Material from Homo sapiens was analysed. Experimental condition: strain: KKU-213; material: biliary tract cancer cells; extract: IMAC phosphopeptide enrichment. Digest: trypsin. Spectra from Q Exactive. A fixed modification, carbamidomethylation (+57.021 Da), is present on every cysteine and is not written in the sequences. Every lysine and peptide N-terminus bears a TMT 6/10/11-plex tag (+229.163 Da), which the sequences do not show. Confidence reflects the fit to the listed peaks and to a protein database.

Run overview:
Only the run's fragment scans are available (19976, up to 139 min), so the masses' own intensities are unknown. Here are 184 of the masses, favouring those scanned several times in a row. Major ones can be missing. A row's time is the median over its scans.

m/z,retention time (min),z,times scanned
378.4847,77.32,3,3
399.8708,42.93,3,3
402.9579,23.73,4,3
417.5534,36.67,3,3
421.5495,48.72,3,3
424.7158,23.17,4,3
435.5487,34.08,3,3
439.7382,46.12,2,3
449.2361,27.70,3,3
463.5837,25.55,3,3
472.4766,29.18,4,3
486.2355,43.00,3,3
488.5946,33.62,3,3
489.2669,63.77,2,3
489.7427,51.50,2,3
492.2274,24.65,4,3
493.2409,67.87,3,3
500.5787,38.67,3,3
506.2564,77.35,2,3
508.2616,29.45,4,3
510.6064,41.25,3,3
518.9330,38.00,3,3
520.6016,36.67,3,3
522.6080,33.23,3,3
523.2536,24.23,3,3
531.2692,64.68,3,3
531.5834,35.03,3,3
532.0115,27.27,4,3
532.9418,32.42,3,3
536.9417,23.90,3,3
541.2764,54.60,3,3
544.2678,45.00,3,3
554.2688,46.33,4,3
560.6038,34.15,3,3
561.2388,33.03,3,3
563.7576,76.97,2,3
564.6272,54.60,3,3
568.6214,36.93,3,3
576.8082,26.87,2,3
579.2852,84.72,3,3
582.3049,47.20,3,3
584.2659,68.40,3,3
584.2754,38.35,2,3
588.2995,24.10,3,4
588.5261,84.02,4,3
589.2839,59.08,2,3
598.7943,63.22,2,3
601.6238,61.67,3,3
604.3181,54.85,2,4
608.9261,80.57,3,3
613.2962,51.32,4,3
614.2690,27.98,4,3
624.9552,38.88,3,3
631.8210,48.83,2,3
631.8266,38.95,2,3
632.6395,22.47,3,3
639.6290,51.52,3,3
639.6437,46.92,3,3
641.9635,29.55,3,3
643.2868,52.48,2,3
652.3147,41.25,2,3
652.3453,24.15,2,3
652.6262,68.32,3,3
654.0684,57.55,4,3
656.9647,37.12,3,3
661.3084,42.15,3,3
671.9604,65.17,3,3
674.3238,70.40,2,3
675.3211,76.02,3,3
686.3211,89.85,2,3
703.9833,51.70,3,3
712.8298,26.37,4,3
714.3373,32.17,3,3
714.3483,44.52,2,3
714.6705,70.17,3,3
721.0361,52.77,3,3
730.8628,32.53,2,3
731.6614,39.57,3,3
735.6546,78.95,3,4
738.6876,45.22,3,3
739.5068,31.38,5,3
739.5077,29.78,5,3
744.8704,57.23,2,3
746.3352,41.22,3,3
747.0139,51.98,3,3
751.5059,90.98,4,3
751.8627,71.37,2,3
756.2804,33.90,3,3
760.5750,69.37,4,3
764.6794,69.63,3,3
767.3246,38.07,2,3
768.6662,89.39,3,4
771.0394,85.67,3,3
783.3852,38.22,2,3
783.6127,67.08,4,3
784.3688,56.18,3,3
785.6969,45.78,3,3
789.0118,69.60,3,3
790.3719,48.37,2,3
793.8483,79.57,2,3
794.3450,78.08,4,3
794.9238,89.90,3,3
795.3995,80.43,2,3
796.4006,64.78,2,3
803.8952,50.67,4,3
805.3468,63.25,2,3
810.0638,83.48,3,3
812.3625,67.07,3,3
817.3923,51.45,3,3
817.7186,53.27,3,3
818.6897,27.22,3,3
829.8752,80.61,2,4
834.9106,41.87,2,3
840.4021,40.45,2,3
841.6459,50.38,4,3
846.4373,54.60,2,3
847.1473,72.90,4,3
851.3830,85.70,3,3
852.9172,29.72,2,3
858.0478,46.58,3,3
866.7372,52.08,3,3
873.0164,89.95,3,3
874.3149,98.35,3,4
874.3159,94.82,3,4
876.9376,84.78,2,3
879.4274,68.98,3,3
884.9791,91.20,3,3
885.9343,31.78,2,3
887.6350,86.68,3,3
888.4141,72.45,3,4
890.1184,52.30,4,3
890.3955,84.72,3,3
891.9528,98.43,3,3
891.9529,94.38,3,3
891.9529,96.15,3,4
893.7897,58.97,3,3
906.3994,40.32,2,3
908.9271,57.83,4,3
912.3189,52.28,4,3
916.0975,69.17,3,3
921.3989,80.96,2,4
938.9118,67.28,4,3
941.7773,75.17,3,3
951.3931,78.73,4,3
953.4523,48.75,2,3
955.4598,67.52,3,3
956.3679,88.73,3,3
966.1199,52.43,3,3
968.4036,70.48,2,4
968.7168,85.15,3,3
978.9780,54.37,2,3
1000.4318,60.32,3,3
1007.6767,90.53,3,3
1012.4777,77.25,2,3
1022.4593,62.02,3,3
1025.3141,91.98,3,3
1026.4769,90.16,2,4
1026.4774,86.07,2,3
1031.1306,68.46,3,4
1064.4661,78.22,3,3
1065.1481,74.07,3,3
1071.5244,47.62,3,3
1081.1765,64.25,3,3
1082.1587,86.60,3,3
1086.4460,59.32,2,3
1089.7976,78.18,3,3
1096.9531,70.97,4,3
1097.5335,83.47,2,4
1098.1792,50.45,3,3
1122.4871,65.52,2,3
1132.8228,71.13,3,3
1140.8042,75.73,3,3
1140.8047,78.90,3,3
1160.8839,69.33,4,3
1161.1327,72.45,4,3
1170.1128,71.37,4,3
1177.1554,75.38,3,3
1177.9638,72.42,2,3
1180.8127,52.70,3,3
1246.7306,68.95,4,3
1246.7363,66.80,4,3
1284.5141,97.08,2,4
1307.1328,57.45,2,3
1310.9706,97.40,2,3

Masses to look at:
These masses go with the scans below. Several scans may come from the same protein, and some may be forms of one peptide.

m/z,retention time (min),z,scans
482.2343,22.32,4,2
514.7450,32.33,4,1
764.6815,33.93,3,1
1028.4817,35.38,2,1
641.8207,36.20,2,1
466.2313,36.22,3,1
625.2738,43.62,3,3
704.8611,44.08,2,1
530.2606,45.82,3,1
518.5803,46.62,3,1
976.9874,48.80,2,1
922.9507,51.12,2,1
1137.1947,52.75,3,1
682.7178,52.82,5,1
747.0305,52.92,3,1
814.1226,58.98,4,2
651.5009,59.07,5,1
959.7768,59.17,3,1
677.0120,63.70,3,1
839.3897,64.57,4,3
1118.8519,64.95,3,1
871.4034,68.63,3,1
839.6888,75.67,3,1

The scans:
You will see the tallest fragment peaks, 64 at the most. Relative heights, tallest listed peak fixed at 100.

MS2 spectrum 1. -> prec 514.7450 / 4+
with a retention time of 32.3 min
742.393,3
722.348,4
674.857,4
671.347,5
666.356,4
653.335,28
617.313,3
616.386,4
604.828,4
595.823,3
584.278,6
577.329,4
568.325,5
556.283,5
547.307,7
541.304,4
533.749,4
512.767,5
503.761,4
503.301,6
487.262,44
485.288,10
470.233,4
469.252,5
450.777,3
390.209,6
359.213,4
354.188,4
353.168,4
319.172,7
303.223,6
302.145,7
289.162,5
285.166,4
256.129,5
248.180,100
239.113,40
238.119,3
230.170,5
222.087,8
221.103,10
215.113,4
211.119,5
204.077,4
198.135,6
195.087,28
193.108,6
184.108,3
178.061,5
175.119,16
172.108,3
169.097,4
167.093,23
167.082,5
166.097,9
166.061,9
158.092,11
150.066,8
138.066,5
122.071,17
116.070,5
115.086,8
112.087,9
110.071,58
Fragment matches: imm H 110.071, imm R-NH3 112.087, y1-NH3 158.092, y1 175.119, y2-NH3 215.113, whole tag 230.170, int. SPA-H2O 238.119, int. SPA 256.129, int. AGR 285.166, y3-NH3 302.145, y3 319.172, y4 390.209, y5-H2O 469.252, y5-NH3 470.233, y5 487.262, y11-H3PO4^2 512.767, y6-H2O 556.283, y13-H3PO4^2 604.828, y7-H2O 653.335, y7 671.347
Likeliest peptide: T(+79.97)HTTALAGRS(+79.97)PSPASGR
Assignment confidence: 0.55
Other contenders: THTT(+79.97)ALAGRS(+79.97)PSPASGR (0.20); T(+79.97)HTTALAGRSPS(+79.97)PASGR (0.05); THT(+79.97)TALAGRS(+79.97)PSPASGR (0.05); something else (0.15)
Source protein: Serine/arginine repetitive matrix protein 2 (SRRM2, Q9UQ35)

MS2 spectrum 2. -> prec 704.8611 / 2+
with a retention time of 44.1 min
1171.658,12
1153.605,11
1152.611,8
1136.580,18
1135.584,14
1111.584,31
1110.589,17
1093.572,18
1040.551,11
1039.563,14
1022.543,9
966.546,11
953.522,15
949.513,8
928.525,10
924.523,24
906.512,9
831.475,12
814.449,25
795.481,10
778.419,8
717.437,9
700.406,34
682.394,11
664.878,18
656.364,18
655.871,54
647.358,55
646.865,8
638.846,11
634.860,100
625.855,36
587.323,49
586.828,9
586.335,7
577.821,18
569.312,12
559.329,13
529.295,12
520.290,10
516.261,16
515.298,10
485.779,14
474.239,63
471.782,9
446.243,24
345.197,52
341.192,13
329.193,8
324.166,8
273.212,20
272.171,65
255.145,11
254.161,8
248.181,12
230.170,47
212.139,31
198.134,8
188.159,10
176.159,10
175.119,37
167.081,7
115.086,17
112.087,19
Fragment matches: imm R-NH3 112.087, y1 175.119, whole tag 230.170, y2-H2O 254.161, y2-NH3 255.145, y2 272.171, y3-H3PO4 341.192, b1 345.197, a2 446.243, b2 474.239, b6^2 485.779, b7-H3PO4^2 520.290, a3 559.329, b3-H2O 569.312, b3 587.323, parent-H3PO4^2 655.871, b4-H2O 682.394, b4 700.406, b5 814.449, b6-NH3 953.522, y8-H3PO4 966.546, b7-H3PO4 1039.563
Likeliest peptide: DEILNRS(+79.97)PR
Assignment confidence: 0.99
Source protein: Calnexin (CANX, P27824)

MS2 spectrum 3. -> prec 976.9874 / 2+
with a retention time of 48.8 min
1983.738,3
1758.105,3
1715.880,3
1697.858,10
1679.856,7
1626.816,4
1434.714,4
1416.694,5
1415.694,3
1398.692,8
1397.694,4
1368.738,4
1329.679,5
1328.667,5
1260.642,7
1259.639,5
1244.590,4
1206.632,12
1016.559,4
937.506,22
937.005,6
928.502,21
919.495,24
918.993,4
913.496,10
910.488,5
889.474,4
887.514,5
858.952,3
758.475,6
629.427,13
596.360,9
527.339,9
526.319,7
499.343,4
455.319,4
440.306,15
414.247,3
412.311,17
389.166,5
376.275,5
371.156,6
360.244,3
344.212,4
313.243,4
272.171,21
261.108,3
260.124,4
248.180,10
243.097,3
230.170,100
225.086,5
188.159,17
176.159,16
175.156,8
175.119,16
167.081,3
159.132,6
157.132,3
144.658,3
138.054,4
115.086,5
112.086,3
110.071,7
Fragment matches: imm R-NH3 112.086, y1 175.119, whole tag 230.170, y2 272.171, a2 412.311, b2 440.306, a3 499.343, b3 527.339, b4-H3PO4 596.360, y3 629.427, y4 758.475, y5 887.514, y6 1016.559, y9 1259.639, y9 13C 1260.642, y10-H3PO4 1328.667, y10-H3PO4 13C 1329.679, y11-H3PO4 1415.694, y11-H3PO4 13C 1416.694
Likeliest peptide: PLSS(+79.97)GGEEEEKPR
Assignment confidence: 0.99
Source protein: Cell cycle and apoptosis regulator protein 2 (CCAR2, Q8N163)

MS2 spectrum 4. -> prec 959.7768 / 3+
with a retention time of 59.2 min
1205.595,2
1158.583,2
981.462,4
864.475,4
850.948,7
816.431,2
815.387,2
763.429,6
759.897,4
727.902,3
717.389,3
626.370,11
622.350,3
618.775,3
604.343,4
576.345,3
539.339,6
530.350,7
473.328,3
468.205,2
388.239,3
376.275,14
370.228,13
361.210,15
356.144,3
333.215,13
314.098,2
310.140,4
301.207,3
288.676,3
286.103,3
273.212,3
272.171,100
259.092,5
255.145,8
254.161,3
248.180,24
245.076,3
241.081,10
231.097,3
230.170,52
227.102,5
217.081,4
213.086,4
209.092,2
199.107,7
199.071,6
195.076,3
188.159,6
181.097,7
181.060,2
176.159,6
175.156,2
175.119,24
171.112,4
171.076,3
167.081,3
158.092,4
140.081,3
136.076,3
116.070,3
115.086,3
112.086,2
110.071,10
Fragment matches: imm R-NH3 112.086, y1-NH3 158.092, y1 175.119, whole tag 230.170, y2-H2O 254.161, y2-NH3 255.145, y2 272.171, a1 333.215, b1 361.210, b9^2 759.897, y7 815.387, b10^2 816.431, b11-H3PO4^2 850.948, y9-H3PO4 981.462
Likeliest peptide: MPTQSEEEKLS(+79.97)PS(+79.97)PTTEDPR
Assignment confidence: 0.85
Other contenders: something else (0.15)
Source protein: Metastasis-associated protein MTA3 (MTA3, Q9BTC8)

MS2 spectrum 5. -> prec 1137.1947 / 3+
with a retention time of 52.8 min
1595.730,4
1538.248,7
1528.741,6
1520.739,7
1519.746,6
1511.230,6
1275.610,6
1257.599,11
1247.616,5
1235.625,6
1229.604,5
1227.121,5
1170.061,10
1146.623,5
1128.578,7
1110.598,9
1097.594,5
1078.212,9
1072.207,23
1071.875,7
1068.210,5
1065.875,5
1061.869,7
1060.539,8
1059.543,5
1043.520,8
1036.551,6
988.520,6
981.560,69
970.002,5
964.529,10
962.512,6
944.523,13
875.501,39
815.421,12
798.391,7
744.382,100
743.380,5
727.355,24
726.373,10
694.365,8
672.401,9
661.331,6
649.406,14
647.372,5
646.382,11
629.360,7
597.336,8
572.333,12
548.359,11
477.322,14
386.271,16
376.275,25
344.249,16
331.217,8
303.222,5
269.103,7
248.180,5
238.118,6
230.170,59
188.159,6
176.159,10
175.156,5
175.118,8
Fragment matches: whole tag 230.170, y1 376.275, b1 386.271, y2 477.322, y3 548.359, b3 572.333, b4 629.360, y4 649.406, b5-H2O 726.373, b5-NH3 727.355, b5 744.382, b6-NH3 798.391, b6 815.421, y6 875.501, y7-H3PO4 944.523, b8 1059.543, a10 1247.616, b10-H2O 1257.599, b10 1275.610
Likeliest peptide: RGEGDAPFSEPGTTS(+79.97)TQRPSS(+79.97)PETATK
Assignment confidence: 0.15
Other contenders: RGEGDAPFSEPGTTST(+79.97)QRPSS(+79.97)PETATK (0.15); RGEGDAPFSEPGTT(+79.97)STQRPSS(+79.97)PETATK (0.15); RGEGDAPFSEPGTTSTQRPS(+79.97)S(+79.97)PETATK (0.15); something else (0.40)
Source protein: Serine/arginine repetitive matrix protein 2 (SRRM2, Q9UQ35), if the peptide is right

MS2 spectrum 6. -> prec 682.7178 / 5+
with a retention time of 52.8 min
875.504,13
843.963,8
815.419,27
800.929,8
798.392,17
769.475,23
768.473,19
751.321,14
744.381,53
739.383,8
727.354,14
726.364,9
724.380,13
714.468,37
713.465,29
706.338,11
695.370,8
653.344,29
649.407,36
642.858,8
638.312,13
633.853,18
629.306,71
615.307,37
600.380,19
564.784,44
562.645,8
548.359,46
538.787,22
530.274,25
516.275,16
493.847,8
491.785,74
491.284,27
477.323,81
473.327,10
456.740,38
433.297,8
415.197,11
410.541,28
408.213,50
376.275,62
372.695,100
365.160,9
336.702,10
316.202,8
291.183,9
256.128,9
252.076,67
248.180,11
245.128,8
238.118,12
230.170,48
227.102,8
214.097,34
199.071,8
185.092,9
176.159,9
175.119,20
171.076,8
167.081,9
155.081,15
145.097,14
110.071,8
Fragment matches: int. PG 155.081, int. PS-H2O 167.081, int. PS 185.092, int. EP 227.102, whole tag 230.170, int. PGT-H2O 238.118, int. PF 245.128, int. PGT 256.128, y4-H2O^2 316.202, b5^2 372.695, y1 376.275, b6^2 408.213, b7^2 456.740, y2 477.323, y8-H3PO4^2 516.275, b8^2 530.274, y3 548.359, b9-H3PO4^2 564.784, b10-H3PO4^2 629.306, y10-H3PO4^2 642.858, y4 649.407, b12-H3PO4^2 706.338, b5-H2O 726.364, b5-NH3 727.354, b5 744.381, b6-NH3 798.392, y13-H3PO4^2 800.929, b6 815.419, y6 875.504
Likeliest peptide: RGEGDAPFS(+79.97)EPGTTSTQRPSS(+79.97)PETATK
Assignment confidence: 0.50
Other contenders: RGEGDAPFS(+79.97)EPGTTS(+79.97)TQRPSSPETATK (0.10); RGEGDAPFS(+79.97)EPGTTSTQRPS(+79.97)SPETATK (0.10); RGEGDAPFS(+79.97)EPGTTST(+79.97)QRPSSPETATK (0.10); something else (0.20)
Source protein: Serine/arginine repetitive matrix protein 2 (SRRM2, Q9UQ35)

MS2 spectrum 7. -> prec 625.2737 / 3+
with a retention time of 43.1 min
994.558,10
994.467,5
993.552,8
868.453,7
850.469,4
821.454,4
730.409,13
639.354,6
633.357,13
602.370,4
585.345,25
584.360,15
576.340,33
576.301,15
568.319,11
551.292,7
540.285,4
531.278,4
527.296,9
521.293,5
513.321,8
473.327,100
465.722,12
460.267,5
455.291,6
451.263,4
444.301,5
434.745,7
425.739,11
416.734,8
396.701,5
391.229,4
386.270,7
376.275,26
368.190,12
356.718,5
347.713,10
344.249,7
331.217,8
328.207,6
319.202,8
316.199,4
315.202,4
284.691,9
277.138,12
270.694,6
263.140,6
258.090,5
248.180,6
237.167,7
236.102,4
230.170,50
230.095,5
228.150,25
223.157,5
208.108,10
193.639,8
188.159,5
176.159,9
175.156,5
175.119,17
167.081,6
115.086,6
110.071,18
Fragment matches: b1^2 193.639, b2-H3PO4^2 228.150, whole tag 230.170, y2^2 237.167, b2^2 277.138, b3-H3PO4^2 284.691, b4-H3PO4^2 368.190, y1 376.275, b1 386.270, b5-H3PO4^2 396.701, b2-H3PO4 455.291, y2 473.327, y3 633.357, y4 730.409
Likeliest peptide: RS(+79.97)LS(+79.97)GSS(+79.97)PCPK
Assignment confidence: 0.60
Other contenders: RS(+79.97)LS(+79.97)GS(+79.97)SPCPK (0.20); RS(+79.97)LSGS(+79.97)S(+79.97)PCPK (0.20)
Source protein: Serine/arginine repetitive matrix protein 2 (SRRM2, Q9UQ35)

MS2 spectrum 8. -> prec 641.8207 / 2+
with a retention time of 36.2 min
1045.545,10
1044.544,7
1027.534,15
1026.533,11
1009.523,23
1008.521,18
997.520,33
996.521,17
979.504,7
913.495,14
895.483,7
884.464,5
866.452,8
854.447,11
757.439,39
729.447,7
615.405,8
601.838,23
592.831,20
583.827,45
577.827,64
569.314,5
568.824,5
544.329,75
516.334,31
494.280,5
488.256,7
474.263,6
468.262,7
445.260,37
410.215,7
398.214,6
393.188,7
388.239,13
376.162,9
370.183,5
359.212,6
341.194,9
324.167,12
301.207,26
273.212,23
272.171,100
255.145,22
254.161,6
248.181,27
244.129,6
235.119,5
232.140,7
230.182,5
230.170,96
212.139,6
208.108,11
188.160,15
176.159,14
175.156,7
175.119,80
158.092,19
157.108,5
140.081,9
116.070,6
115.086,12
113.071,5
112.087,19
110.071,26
Fragment matches: imm R-NH3 112.087, y1-H2O 157.108, y1-NH3 158.092, y1 175.119, whole tag 230.170, int. SGV 244.129, y2-H2O 254.161, y2-NH3 255.145, y2 272.171, a1 273.212, b1 301.207, y3-H3PO4 341.194, b2 388.239, b3 445.260, a4 516.334, b4 544.329, parent-H3PO4^2 592.831, a6 729.447, b6 757.439, y9-H3PO4 884.464, b8-H3PO4 913.495
Likeliest peptide: ASGVVNSS(+79.97)PR
Assignment confidence: 0.99
Source protein: Macoilin (MACO1, Q8N5G2)

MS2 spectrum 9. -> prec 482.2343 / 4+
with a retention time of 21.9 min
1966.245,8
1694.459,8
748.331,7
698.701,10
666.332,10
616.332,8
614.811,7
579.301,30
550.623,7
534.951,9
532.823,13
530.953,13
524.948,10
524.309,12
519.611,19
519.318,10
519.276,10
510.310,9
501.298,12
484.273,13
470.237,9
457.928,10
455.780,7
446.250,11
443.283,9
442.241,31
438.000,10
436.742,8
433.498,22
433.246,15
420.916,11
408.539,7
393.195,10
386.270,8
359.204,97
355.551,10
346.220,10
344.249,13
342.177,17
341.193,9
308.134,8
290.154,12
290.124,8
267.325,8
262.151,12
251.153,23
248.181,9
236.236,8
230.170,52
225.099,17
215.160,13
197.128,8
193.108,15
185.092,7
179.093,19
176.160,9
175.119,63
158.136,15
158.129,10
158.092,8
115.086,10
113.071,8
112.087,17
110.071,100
Fragment matches: imm H 110.071, imm R-NH3 112.087, y1-NH3 158.092, y1 175.119, int. PS 185.092, int. HS 225.099, whole tag 230.170, b2^2 251.153, y2 262.151, y5-H3PO4^2 290.154, y3-H2O 341.193, y3-NH3 342.177, y3 359.204, b1 386.270, y4-H3PO4 442.241, b2-NH3 484.273, b2 501.298, b5-H3PO4^2 532.823, y5-H3PO4 579.301, y6-H3PO4 666.332
Likeliest peptide: RDKS(+79.97)HSHT(+79.97)PSR
Assignment confidence: 0.98
Source protein: Serine/arginine repetitive matrix protein 2 (SRRM2, Q9UQ35)

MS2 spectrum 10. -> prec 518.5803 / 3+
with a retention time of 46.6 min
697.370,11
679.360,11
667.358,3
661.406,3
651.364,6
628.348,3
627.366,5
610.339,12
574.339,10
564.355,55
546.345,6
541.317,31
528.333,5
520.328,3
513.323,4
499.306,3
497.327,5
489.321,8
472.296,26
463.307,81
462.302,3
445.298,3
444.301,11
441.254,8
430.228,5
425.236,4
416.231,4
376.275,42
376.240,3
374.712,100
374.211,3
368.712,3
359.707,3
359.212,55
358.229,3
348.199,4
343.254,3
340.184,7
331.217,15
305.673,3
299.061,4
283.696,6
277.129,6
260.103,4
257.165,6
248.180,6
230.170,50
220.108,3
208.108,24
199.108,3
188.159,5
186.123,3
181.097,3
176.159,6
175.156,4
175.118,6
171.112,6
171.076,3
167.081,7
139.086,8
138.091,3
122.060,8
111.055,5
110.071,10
Fragment matches: int. PT-CO 171.112, int. PT-H2O 181.097, int. PT 199.108, whole tag 230.170, a1 331.217, b1 359.212, y1 376.275, a2 444.301, y2-H2O 445.298, y2 463.307, b2 472.296, b3-H3PO4 541.317, y3-H2O 546.345, y3 564.355, b4-H3PO4 628.348, y4 661.406
Likeliest peptide: EIS(+79.97)SS(+79.97)PTSK
Assignment confidence: 0.70
Other contenders: EISS(+79.97)S(+79.97)PTSK (0.25)
Source protein: Serine/arginine repetitive matrix protein 2 (SRRM2, Q9UQ35)

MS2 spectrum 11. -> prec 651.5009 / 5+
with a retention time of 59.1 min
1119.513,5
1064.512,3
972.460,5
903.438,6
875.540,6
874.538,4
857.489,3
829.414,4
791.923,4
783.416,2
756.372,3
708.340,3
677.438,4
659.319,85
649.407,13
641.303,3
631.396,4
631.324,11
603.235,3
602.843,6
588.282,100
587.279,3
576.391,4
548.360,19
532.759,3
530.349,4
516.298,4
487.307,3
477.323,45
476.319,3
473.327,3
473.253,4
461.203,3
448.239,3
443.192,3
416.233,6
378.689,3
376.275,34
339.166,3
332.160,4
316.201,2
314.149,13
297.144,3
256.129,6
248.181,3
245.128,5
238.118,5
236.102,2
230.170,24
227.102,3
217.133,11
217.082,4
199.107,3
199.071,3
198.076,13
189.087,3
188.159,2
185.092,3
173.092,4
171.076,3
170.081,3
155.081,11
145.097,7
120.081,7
Fragment matches: imm F 120.081, int. TA-CO 145.097, int. PG 155.081, int. TS-H2O 171.076, int. TA 173.092, int. TS 189.087, int. SE-H2O 199.071, int. EP-CO 199.107, int. SE 217.082, int. PF-CO 217.133, int. EP 227.102, whole tag 230.170, int. PGT-H2O 238.118, int. PF 245.128, int. PGT 256.129, int. PFS-H2O 314.149, y4-H2O^2 316.201, int. PFS 332.160, y1 376.275, b2 416.233, int. PFSE 461.203, b3 473.253, y2 477.323, y3-H2O 530.349, y3 548.360, b4 588.282, a5 631.324, y4-H2O 631.396, b5-H2O 641.303, y4 649.407, b5 659.319, b6 756.372, y6-H2O 857.489, b7 903.438, b8-H2O 972.460, b9 1119.513
Likeliest peptide: GEGDAPFSEPGTTSTQRPS(+79.97)S(+79.97)PETATK
Assignment confidence: 0.20
Other contenders: GEGDAPFSEPGTTS(+79.97)TQRPSS(+79.97)PETATK (0.15); GEGDAPFSEPGTT(+79.97)STQRPSS(+79.97)PETATK (0.10); GEGDAPFSEPGTTST(+79.97)QRPSS(+79.97)PETATK (0.10); something else (0.45)
Source protein: Serine/arginine repetitive matrix protein 2 (SRRM2, Q9UQ35), if the peptide is right

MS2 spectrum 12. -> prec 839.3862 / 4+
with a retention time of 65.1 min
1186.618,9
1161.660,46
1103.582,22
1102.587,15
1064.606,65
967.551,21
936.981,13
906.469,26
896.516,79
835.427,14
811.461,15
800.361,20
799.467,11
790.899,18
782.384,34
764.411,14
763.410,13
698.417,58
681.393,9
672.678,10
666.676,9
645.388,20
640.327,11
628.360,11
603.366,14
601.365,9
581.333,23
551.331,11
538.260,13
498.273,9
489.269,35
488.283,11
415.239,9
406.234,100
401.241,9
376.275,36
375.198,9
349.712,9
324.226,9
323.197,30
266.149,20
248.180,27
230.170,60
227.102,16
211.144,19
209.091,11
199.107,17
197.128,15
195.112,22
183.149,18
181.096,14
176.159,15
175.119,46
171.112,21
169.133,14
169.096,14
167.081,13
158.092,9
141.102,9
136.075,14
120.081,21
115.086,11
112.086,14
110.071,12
Fragment matches: imm R-NH3 112.086, int. PA-CO 141.102, y1-NH3 158.092, int. PA 169.096, int. PT-CO 171.112, y1 175.119, int. PT-H2O 181.096, int. PL-CO 183.149, int. PP 195.112, int. PT 199.107, int. PE-H2O 209.091, int. PL 211.144, int. PE 227.102, whole tag 230.170, int. PPA 266.149, b4^2 323.197, int. PLL 324.226, y6^2 349.712, y3 375.198, b6-H3PO4^2 406.234, y4 488.283, b8-H3PO4^2 538.260, y11^2 581.333, y5 601.365, b4-NH3 628.360, b4 645.388, y6-NH3 681.393, y6 698.417, y15-H3PO4^2 764.411, y7 799.467, b6-H3PO4 811.461, y8 896.516, y9 967.551, y10 1064.606, y11 1161.660
Likeliest peptide: SATRPS(+79.97)PS(+79.97)PERSST(+79.97)GPEPPAPTPLLAER
Assignment confidence: 0.25
Other contenders: SATRPS(+79.97)PS(+79.97)PERSS(+79.97)TGPEPPAPTPLLAER (0.25); SATRPS(+79.97)PS(+79.97)PERS(+79.97)STGPEPPAPTPLLAER (0.20); SATRPS(+79.97)PSPERSS(+79.97)T(+79.97)GPEPPAPTPLLAER (0.05); something else (0.25)
Source protein: Serine/arginine repetitive matrix protein 2 (SRRM2, Q9UQ35), if the peptide is right

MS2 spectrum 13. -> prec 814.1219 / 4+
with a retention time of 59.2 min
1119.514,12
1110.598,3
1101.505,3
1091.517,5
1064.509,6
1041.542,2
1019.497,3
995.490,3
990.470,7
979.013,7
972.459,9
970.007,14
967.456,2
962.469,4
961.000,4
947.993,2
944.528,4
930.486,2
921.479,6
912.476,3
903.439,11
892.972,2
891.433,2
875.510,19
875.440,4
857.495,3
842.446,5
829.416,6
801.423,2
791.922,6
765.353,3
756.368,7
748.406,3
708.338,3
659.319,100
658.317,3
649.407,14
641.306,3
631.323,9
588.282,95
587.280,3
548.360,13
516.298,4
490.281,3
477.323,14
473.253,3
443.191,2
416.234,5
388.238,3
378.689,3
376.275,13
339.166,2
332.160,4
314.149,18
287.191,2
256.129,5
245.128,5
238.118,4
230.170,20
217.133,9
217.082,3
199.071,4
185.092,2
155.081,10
Fragment matches: int. PG 155.081, int. SE-H2O 199.071, int. SE 217.082, int. PF-CO 217.133, whole tag 230.170, int. PGT-H2O 238.118, int. PF 245.128, int. PGT 256.129, b1 287.191, int. PFS-H2O 314.149, int. PFS 332.160, y1 376.275, a2 388.238, b2 416.234, b3 473.253, y2 477.323, y3 548.360, b4 588.282, a5 631.323, b5-H2O 641.306, y4 649.407, b5 659.319, b6 756.368, y6-H2O 857.495, a7 875.440, y6 875.510, y14-H3PO4^2 891.433, b7 903.439, y7-H3PO4 944.528, b8-H2O 972.459, b8 990.470, a9 1091.517, b9-H2O 1101.505, b9 1119.514
Likeliest peptide: GEGDAPFSEPGTTSTQRPS(+79.97)S(+79.97)PETATK
Assignment confidence: 0.25
Other contenders: GEGDAPFSEPGTTS(+79.97)TQRPSS(+79.97)PETATK (0.25); GEGDAPFSEPGTT(+79.97)STQRPSS(+79.97)PETATK (0.20); GEGDAPFSEPGTTST(+79.97)QRPSS(+79.97)PETATK (0.20)
Source protein: Serine/arginine repetitive matrix protein 2 (SRRM2, Q9UQ35)

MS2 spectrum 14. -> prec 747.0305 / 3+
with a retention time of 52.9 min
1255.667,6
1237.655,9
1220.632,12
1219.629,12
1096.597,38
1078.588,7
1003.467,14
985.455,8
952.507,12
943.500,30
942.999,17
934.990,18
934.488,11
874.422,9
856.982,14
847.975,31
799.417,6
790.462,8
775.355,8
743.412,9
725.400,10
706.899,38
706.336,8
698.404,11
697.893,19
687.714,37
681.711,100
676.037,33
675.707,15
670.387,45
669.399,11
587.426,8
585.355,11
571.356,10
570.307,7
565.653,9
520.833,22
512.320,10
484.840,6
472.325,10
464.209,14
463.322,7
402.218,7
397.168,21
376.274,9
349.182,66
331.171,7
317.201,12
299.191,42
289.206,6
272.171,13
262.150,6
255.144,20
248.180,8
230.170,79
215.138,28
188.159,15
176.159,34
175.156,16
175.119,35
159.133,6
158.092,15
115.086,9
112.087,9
Fragment matches: imm R-NH3 112.087, y1-NH3 158.092, y1 175.119, whole tag 230.170, y2 262.150, y3-H2O 331.171, y3 349.182, b4-H3PO4^2 463.322, y4 464.209, b5-H3PO4^2 520.833, b6-H3PO4^2 585.355, b1 587.426, y6 706.336, y7-H3PO4 775.355, y8-H3PO4 874.422, y9-H3PO4 1003.467
Likeliest peptide: KIS(+79.97)RDEVS(+79.97)LEDSSR
Assignment confidence: 0.99
Source protein: Stromal interaction molecule 2 (STIM2, Q9P246)

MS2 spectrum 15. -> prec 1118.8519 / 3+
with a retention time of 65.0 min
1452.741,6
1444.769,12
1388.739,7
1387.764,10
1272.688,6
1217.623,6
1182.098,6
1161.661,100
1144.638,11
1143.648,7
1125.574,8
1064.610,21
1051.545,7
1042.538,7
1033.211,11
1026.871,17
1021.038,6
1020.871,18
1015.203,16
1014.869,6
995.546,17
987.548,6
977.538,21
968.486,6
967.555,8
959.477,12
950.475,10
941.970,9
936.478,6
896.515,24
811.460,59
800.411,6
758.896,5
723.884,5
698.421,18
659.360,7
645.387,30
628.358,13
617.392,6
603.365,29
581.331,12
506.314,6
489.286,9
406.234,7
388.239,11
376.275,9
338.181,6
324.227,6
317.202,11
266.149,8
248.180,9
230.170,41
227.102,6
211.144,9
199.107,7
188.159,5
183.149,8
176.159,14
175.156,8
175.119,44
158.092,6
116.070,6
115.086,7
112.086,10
Fragment matches: imm R-NH3 112.086, y1-NH3 158.092, y1 175.119, int. PL-CO 183.149, int. PT 199.107, int. PL 211.144, int. PE 227.102, whole tag 230.170, int. PPA 266.149, b1 317.202, int. PLL 324.227, b2 388.239, b6-H3PO4^2 406.234, b3 489.286, y11^2 581.331, a4 617.392, b4-NH3 628.358, b4 645.387, y6 698.421, b6-H3PO4 811.460, y8 896.515, y9 967.555, y20-H3PO4^2 1042.538, y10 1064.610, y11-H2O 1143.648, y11-NH3 1144.638, y11 1161.661, y12-H2O 1272.688, y13 1387.764, y14 1444.769
Likeliest peptide: SATRPS(+79.97)PS(+79.97)PERS(+79.97)STGPEPPAPTPLLAER
Assignment confidence: 0.20
Other contenders: SATRPS(+79.97)PS(+79.97)PERSST(+79.97)GPEPPAPTPLLAER (0.15); SATRPS(+79.97)PSPERS(+79.97)ST(+79.97)GPEPPAPTPLLAER (0.15); SATRPS(+79.97)PS(+79.97)PERSS(+79.97)TGPEPPAPTPLLAER (0.15); something else (0.35)
Source protein: Serine/arginine repetitive matrix protein 2 (SRRM2, Q9UQ35), if the peptide is right

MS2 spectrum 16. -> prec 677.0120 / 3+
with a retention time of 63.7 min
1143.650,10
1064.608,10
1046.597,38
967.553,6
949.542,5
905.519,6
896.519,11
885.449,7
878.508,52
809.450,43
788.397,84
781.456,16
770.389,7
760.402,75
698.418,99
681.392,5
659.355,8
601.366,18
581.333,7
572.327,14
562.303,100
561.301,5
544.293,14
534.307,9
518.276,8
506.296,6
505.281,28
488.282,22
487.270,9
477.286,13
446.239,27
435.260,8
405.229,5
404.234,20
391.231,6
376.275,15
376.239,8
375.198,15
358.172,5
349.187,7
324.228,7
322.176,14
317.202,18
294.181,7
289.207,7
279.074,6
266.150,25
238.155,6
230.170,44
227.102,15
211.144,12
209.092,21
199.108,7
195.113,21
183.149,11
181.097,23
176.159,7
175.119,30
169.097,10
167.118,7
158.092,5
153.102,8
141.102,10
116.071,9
Fragment matches: int. PA-CO 141.102, y1-NH3 158.092, int. PP-CO 167.118, int. PA 169.097, y1 175.119, int. PL-CO 183.149, int. PP 195.113, int. PE-CO 199.108, int. PE-H2O 209.092, int. PL 211.144, int. PE 227.102, whole tag 230.170, int. PPA 266.150, int. PT(+79.97) 279.074, a1 289.207, b1 317.202, int. PLL 324.228, y3-NH3 358.172, y3 375.198, a2 376.239, y7-H3PO4^2 391.231, b2 404.234, a3 477.286, b3-H2O 487.270, y4 488.282, b3 505.281, a4 534.307, b4-H2O 544.293, b4 562.303, y11-H3PO4^2 572.327, y5 601.366, b5 659.355, y6-NH3 681.392, y6 698.418, a6 760.402, b6-H2O 770.389, y7-H3PO4 781.456, b6 788.397, y8-H3PO4 878.508, b7 885.449, y9-H3PO4 949.542, y10-H3PO4 1046.597, y11-H3PO4 1143.650
Likeliest peptide: SSTGPEPPAPT(+79.97)PLLAER
Assignment confidence: 0.99
Source protein: Serine/arginine repetitive matrix protein 2 (SRRM2, Q9UQ35)

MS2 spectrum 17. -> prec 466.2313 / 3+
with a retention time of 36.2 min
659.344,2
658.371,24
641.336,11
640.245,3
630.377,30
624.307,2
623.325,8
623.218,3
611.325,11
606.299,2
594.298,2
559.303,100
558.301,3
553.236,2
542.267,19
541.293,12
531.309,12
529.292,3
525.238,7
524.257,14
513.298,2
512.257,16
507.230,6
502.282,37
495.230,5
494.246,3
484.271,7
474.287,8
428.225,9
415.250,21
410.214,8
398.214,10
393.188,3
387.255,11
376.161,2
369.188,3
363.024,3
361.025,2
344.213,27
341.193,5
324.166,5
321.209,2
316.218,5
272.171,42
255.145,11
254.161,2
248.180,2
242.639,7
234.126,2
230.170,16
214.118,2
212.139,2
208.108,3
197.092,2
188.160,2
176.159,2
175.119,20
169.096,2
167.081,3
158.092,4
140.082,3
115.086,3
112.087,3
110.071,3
Relative to scan 8, this peptide measures about 114.05 Da heavier. The peaks in common include scan 8's y1 and y2. Moved by the same mass: scan 8's b1 to 415.250 (b2 here), b2 to 502.282 (b3 here), b3 to 559.303 (b4 here), b4 to 658.371 (b5 here).
Fragment matches: imm R-NH3 112.087, y1-NH3 158.092, y1 175.119, int. VN 214.118, whole tag 230.170, y2-H2O 254.161, y2-NH3 255.145, y2 272.171, a1 316.218, y3-H3PO4 341.193, b1 344.213, a2 387.255, b2 415.250, y4-H3PO4 428.225, a3 474.287, b3-H2O 484.271, b3 502.282, a4 531.309, b4-H2O 541.293, b4 559.303, y5-NH3 623.218, a5 630.377, y5 640.245, b5 658.371
Likeliest peptide: NASGVVNSS(+79.97)PR
Assignment confidence: 0.98
Source protein: Macoilin (MACO1, Q8N5G2)

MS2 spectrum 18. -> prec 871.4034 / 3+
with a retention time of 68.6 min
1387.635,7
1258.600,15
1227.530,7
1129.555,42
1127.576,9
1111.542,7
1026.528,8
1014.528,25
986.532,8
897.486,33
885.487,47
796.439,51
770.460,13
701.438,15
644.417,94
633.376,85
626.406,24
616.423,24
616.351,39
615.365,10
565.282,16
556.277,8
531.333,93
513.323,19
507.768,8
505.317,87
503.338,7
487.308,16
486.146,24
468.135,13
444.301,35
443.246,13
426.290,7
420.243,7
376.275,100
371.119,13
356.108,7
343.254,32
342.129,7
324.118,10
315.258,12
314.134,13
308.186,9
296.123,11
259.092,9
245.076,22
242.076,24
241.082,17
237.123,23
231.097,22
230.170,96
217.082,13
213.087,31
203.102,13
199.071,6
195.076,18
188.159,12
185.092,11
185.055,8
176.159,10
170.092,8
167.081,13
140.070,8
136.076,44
Fragment matches: imm Y 136.076, int. ET-CO 203.102, int. ET-H2O 213.087, int. DE-CO 217.082, whole tag 230.170, int. ET 231.097, int. EE-H2O 241.082, int. DE 245.076, int. EE 259.092, y3-H2O^2 308.186, a1 315.258, b1 343.254, y1 376.275, b2-H2O 426.290, b2 444.301, y2-H2O 487.308, a3 503.338, y2 505.317, b3-H2O 513.323, b3 531.333, y3-H2O 615.365, y3-NH3 616.351, a4 616.423, b4-H2O 626.406, y3 633.376, b4 644.417, b5 701.438, b6-H3PO4 770.460, y4 796.439, b7-H3PO4 885.487, y5 897.486, b8-H3PO4 1014.528, y6 1026.528, y7 1127.576, b9-H3PO4 1129.555, b9 1227.530, b10-H3PO4 1258.600, b11-H3PO4 1387.635
Likeliest peptide: LTSIGS(+79.97)DEDEETETYQEK
Assignment confidence: 0.99
Source protein: Solute carrier family 12 member 6 (SLC12A6, Q9UHW9)

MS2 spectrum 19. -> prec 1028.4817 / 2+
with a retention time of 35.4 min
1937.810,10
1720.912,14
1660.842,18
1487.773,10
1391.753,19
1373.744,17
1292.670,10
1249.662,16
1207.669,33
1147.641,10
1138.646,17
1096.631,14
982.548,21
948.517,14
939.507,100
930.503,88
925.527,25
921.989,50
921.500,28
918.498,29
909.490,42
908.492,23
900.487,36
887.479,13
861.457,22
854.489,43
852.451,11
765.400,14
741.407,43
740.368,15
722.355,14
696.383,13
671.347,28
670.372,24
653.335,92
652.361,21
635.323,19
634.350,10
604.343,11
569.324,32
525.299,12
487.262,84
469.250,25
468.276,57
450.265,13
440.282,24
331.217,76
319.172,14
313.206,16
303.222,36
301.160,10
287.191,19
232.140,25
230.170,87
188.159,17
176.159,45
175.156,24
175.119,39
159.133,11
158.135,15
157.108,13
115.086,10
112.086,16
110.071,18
Fragment matches: imm H 110.071, imm R-NH3 112.086, y1-H2O 157.108, y1 175.119, whole tag 230.170, y2 232.140, y3-H2O 301.160, a1 303.222, y3 319.172, b1 331.217, a2 440.282, b2-H2O 450.265, b2 468.276, y5-H2O 469.250, y5 487.262, b3 569.324, b10-H3PO4^2 604.343, b4-H2O 652.361, b4 670.372, b5 741.407, b6 854.489, b7 925.527, b8 982.548, b9 1138.646, b10-H3PO4 1207.669
Likeliest peptide: THTTALAGRS(+79.97)PS(+79.97)PASGR
Assignment confidence: 0.80
Other contenders: THTTALAGRS(+79.97)PSPAS(+79.97)GR (0.15); THTTALAGRSPS(+79.97)PAS(+79.97)GR (0.05)
Source protein: Serine/arginine repetitive matrix protein 2 (SRRM2, Q9UQ35)

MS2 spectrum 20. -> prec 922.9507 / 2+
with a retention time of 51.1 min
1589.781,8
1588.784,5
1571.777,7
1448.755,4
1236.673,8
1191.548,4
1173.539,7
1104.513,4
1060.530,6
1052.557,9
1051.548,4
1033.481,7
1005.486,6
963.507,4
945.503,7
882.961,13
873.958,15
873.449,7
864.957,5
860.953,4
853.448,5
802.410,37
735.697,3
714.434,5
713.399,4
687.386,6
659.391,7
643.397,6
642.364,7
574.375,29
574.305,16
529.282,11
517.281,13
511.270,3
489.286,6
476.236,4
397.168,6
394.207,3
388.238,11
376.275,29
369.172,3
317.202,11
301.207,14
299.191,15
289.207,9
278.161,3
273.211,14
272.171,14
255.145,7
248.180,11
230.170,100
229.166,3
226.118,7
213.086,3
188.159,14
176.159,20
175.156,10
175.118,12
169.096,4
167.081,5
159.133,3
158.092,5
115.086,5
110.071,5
Fragment matches: whole tag 230.170, a1 273.211, b1 301.207, y1 376.275, b2 388.238, a3 489.286, b3 517.281, b4 574.305, y3 574.375, y4-H3PO4 643.397, a5 659.391, b5 687.386, y5-H3PO4 714.434, b6 802.410, b7 873.449, parent-H3PO4^2 873.958, y7-H3PO4 945.503, a8 1005.486, b8 1033.481, y8-H3PO4 1060.530, b9 1104.513, b10-H3PO4 1173.539
Likeliest peptide: ASEGLDACAS(+79.97)PTK
Assignment confidence: 0.98
Source protein: Zinc finger protein 516 (ZNF516, Q92618)

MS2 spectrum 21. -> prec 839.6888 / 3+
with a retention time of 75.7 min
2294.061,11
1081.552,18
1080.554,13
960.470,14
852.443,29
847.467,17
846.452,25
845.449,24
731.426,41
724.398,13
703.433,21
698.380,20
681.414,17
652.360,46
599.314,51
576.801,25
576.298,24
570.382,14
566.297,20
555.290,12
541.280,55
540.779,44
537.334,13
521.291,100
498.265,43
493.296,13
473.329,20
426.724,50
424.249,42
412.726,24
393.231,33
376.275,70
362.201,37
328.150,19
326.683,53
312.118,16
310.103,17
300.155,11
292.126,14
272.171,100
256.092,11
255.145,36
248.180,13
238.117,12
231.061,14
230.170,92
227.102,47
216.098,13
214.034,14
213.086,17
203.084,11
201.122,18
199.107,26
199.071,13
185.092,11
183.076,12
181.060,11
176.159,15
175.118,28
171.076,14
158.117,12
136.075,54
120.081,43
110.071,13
Fragment matches: imm H 110.071, imm Y 136.075, whole tag 230.170, y2-NH3 231.061, int. LDA 300.155, b4^2 326.683, int. PET 328.150, b5^2 362.201, b2 424.249, b6^2 426.724, b3 537.334, b8^2 540.779, b8^2 13C 541.280, b9^2 576.298, b9^2 13C 576.801, b4 652.360, b6 852.443, b8 1080.554, b8 13C 1081.552
Likeliest peptide: GHLDAELDAY(+79.97)MAQTDPETND isolated at M+2
Assignment confidence: 0.65
Other contenders: GHLDAELDAYMAQT(+79.97)DPETND isolated at M+2 (0.10); GHLDAELDAY(+79.97)MAQTDPETN(+0.98)D isolated at M+1 (0.10); something else (0.15)
Source protein: Chromatin target of PRMT1 protein (CHTOP, Q9Y3Y2), if the peptide is right

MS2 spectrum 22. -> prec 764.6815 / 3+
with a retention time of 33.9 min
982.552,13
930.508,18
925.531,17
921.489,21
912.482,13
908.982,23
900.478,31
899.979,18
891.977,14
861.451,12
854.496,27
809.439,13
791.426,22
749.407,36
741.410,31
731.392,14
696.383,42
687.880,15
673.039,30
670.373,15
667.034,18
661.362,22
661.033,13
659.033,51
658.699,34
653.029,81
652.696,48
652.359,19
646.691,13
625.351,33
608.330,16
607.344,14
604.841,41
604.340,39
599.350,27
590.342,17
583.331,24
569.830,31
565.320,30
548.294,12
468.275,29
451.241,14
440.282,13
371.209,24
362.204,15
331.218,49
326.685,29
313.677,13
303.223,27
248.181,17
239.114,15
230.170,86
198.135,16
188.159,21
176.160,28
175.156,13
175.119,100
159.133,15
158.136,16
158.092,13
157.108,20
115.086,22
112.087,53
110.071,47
Fragment matches: imm H 110.071, imm R-NH3 112.087, y1-H2O 157.108, y1-NH3 158.092, y1 175.119, whole tag 230.170, a1 303.223, b4-H2O^2 326.685, b1 331.218, b5-H2O^2 362.204, b5^2 371.209, a2 440.282, b2 468.275, b9^2 569.830, b10-H3PO4^2 604.340, b10-H3PO4^2 13C 604.841, y6-H3PO4 625.351, b4-H2O 652.359, b4 670.373, b5 741.410, b6 854.496, b7 925.531, b8 982.552
Likeliest peptide: THTTALAGRS(+79.97)PS(+79.97)PAS(+79.97)GRR
Assignment confidence: 0.90
Source protein: Serine/arginine repetitive matrix protein 2 (SRRM2, Q9UQ35)

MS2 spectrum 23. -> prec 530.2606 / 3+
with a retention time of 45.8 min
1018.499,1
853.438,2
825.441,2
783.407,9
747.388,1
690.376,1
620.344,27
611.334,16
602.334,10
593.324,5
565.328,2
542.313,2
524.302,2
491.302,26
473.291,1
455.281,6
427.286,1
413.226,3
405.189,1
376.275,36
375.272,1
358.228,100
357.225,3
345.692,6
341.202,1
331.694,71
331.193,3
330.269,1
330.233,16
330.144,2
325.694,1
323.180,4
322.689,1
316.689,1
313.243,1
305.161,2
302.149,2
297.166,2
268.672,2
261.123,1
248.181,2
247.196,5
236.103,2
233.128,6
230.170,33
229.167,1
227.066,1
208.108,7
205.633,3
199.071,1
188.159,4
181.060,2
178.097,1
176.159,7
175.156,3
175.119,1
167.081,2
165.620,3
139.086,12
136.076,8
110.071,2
Fragment matches: imm Y 136.076, whole tag 230.170, int. PY-CO 233.128, int. PY 261.123, a1 330.233, b1 358.228, y1 376.275, a2 427.286, b2 455.281, y2-H2O 473.291, y2 491.302, b3-H2O 524.302, b3 542.313, y3-H2O 602.334, b4-H3PO4 611.334, y3 620.344, y4 783.407
Likeliest peptide: QPSS(+79.97)PYEDK
Assignment confidence: 0.98
Source protein: Serine/arginine repetitive matrix protein 2 (SRRM2, Q9UQ35)

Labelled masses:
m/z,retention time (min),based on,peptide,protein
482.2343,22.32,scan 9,RDKS(+79.97)HSHT(+79.97)PSR,SRRM2
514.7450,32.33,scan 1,T(+79.97)HTTALAGRS(+79.97)PSPASGR (site uncertain),SRRM2
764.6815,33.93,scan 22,THTTALAGRS(+79.97)PS(+79.97)PAS(+79.97)GRR,SRRM2
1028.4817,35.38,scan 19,THTTALAGRS(+79.97)PS(+79.97)PASGR (site uncertain),SRRM2
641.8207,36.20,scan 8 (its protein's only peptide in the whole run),ASGVVNSS(+79.97)PR,MACO1 (rests on one peptide)
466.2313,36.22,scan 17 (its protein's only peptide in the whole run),NASGVVNSS(+79.97)PR,MACO1 (rests on one peptide)
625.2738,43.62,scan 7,RS(+79.97)LS(+79.97)GSS(+79.97)PCPK (site uncertain),SRRM2
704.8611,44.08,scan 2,DEILNRS(+79.97)PR,CANX
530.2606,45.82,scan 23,QPSS(+79.97)PYEDK,SRRM2
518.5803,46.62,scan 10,EIS(+79.97)SS(+79.97)PTSK (site uncertain),SRRM2
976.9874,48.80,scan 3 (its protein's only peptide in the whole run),PLSS(+79.97)GGEEEEKPR,CCAR2 (rests on one peptide)
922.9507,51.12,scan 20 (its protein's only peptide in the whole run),ASEGLDACAS(+79.97)PTK,ZNF516 (rests on one peptide)
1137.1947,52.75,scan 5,RGEGDAPFSEPGTTS(+79.97)TQRPSS(+79.97)PETATK (only a guess),"SRRM2, if the peptide is right"
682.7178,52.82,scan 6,RGEGDAPFS(+79.97)EPGTTSTQRPSS(+79.97)PETATK (site uncertain),SRRM2
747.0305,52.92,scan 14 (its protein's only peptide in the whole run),KIS(+79.97)RDEVS(+79.97)LEDSSR,STIM2 (rests on one peptide)
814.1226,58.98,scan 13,GEGDAPFSEPGTTSTQRPS(+79.97)S(+79.97)PETATK (site uncertain),SRRM2
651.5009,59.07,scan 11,GEGDAPFSEPGTTSTQRPS(+79.97)S(+79.97)PETATK (only a guess),"SRRM2, if the peptide is right"
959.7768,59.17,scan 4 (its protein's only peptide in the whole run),MPTQSEEEKLS(+79.97)PS(+79.97)PTTEDPR,MTA3 (rests on one peptide)
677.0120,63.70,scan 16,SSTGPEPPAPT(+79.97)PLLAER,SRRM2
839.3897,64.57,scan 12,SATRPS(+79.97)PS(+79.97)PERSST(+79.97)GPEPPAPTPLLAER (only a guess),"SRRM2, if the peptide is right"
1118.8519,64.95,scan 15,SATRPS(+79.97)PS(+79.97)PERS(+79.97)STGPEPPAPTPLLAER (only a guess),"SRRM2, if the peptide is right"
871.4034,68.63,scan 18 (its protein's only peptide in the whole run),LTSIGS(+79.97)DEDEETETYQEK,SLC12A6 (rests on one peptide)
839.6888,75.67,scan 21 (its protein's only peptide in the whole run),GHLDAELDAY(+79.97)MAQTDPETND isolated at M+2 (uncertain),"CHTOP, if the peptide is right (rests on one peptide)"

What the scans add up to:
- Scans 1, 6, 7, 9, 10, 13, 16, 19, 22 and 23: 9 peptides of Serine/arginine repetitive matrix protein 2 (SRRM2, Q9UQ35). These scans cover residues 286-338, 357-373, 452-460, 469-479 and 777-787 of its 2752 residues. Scans 5, 11, 12 and 15 may belong here too.
- Scans 8 and 17: 2 peptides of Macoilin (MACO1, Q8N5G2). These scans cover residues 324-334 of its 664 residues.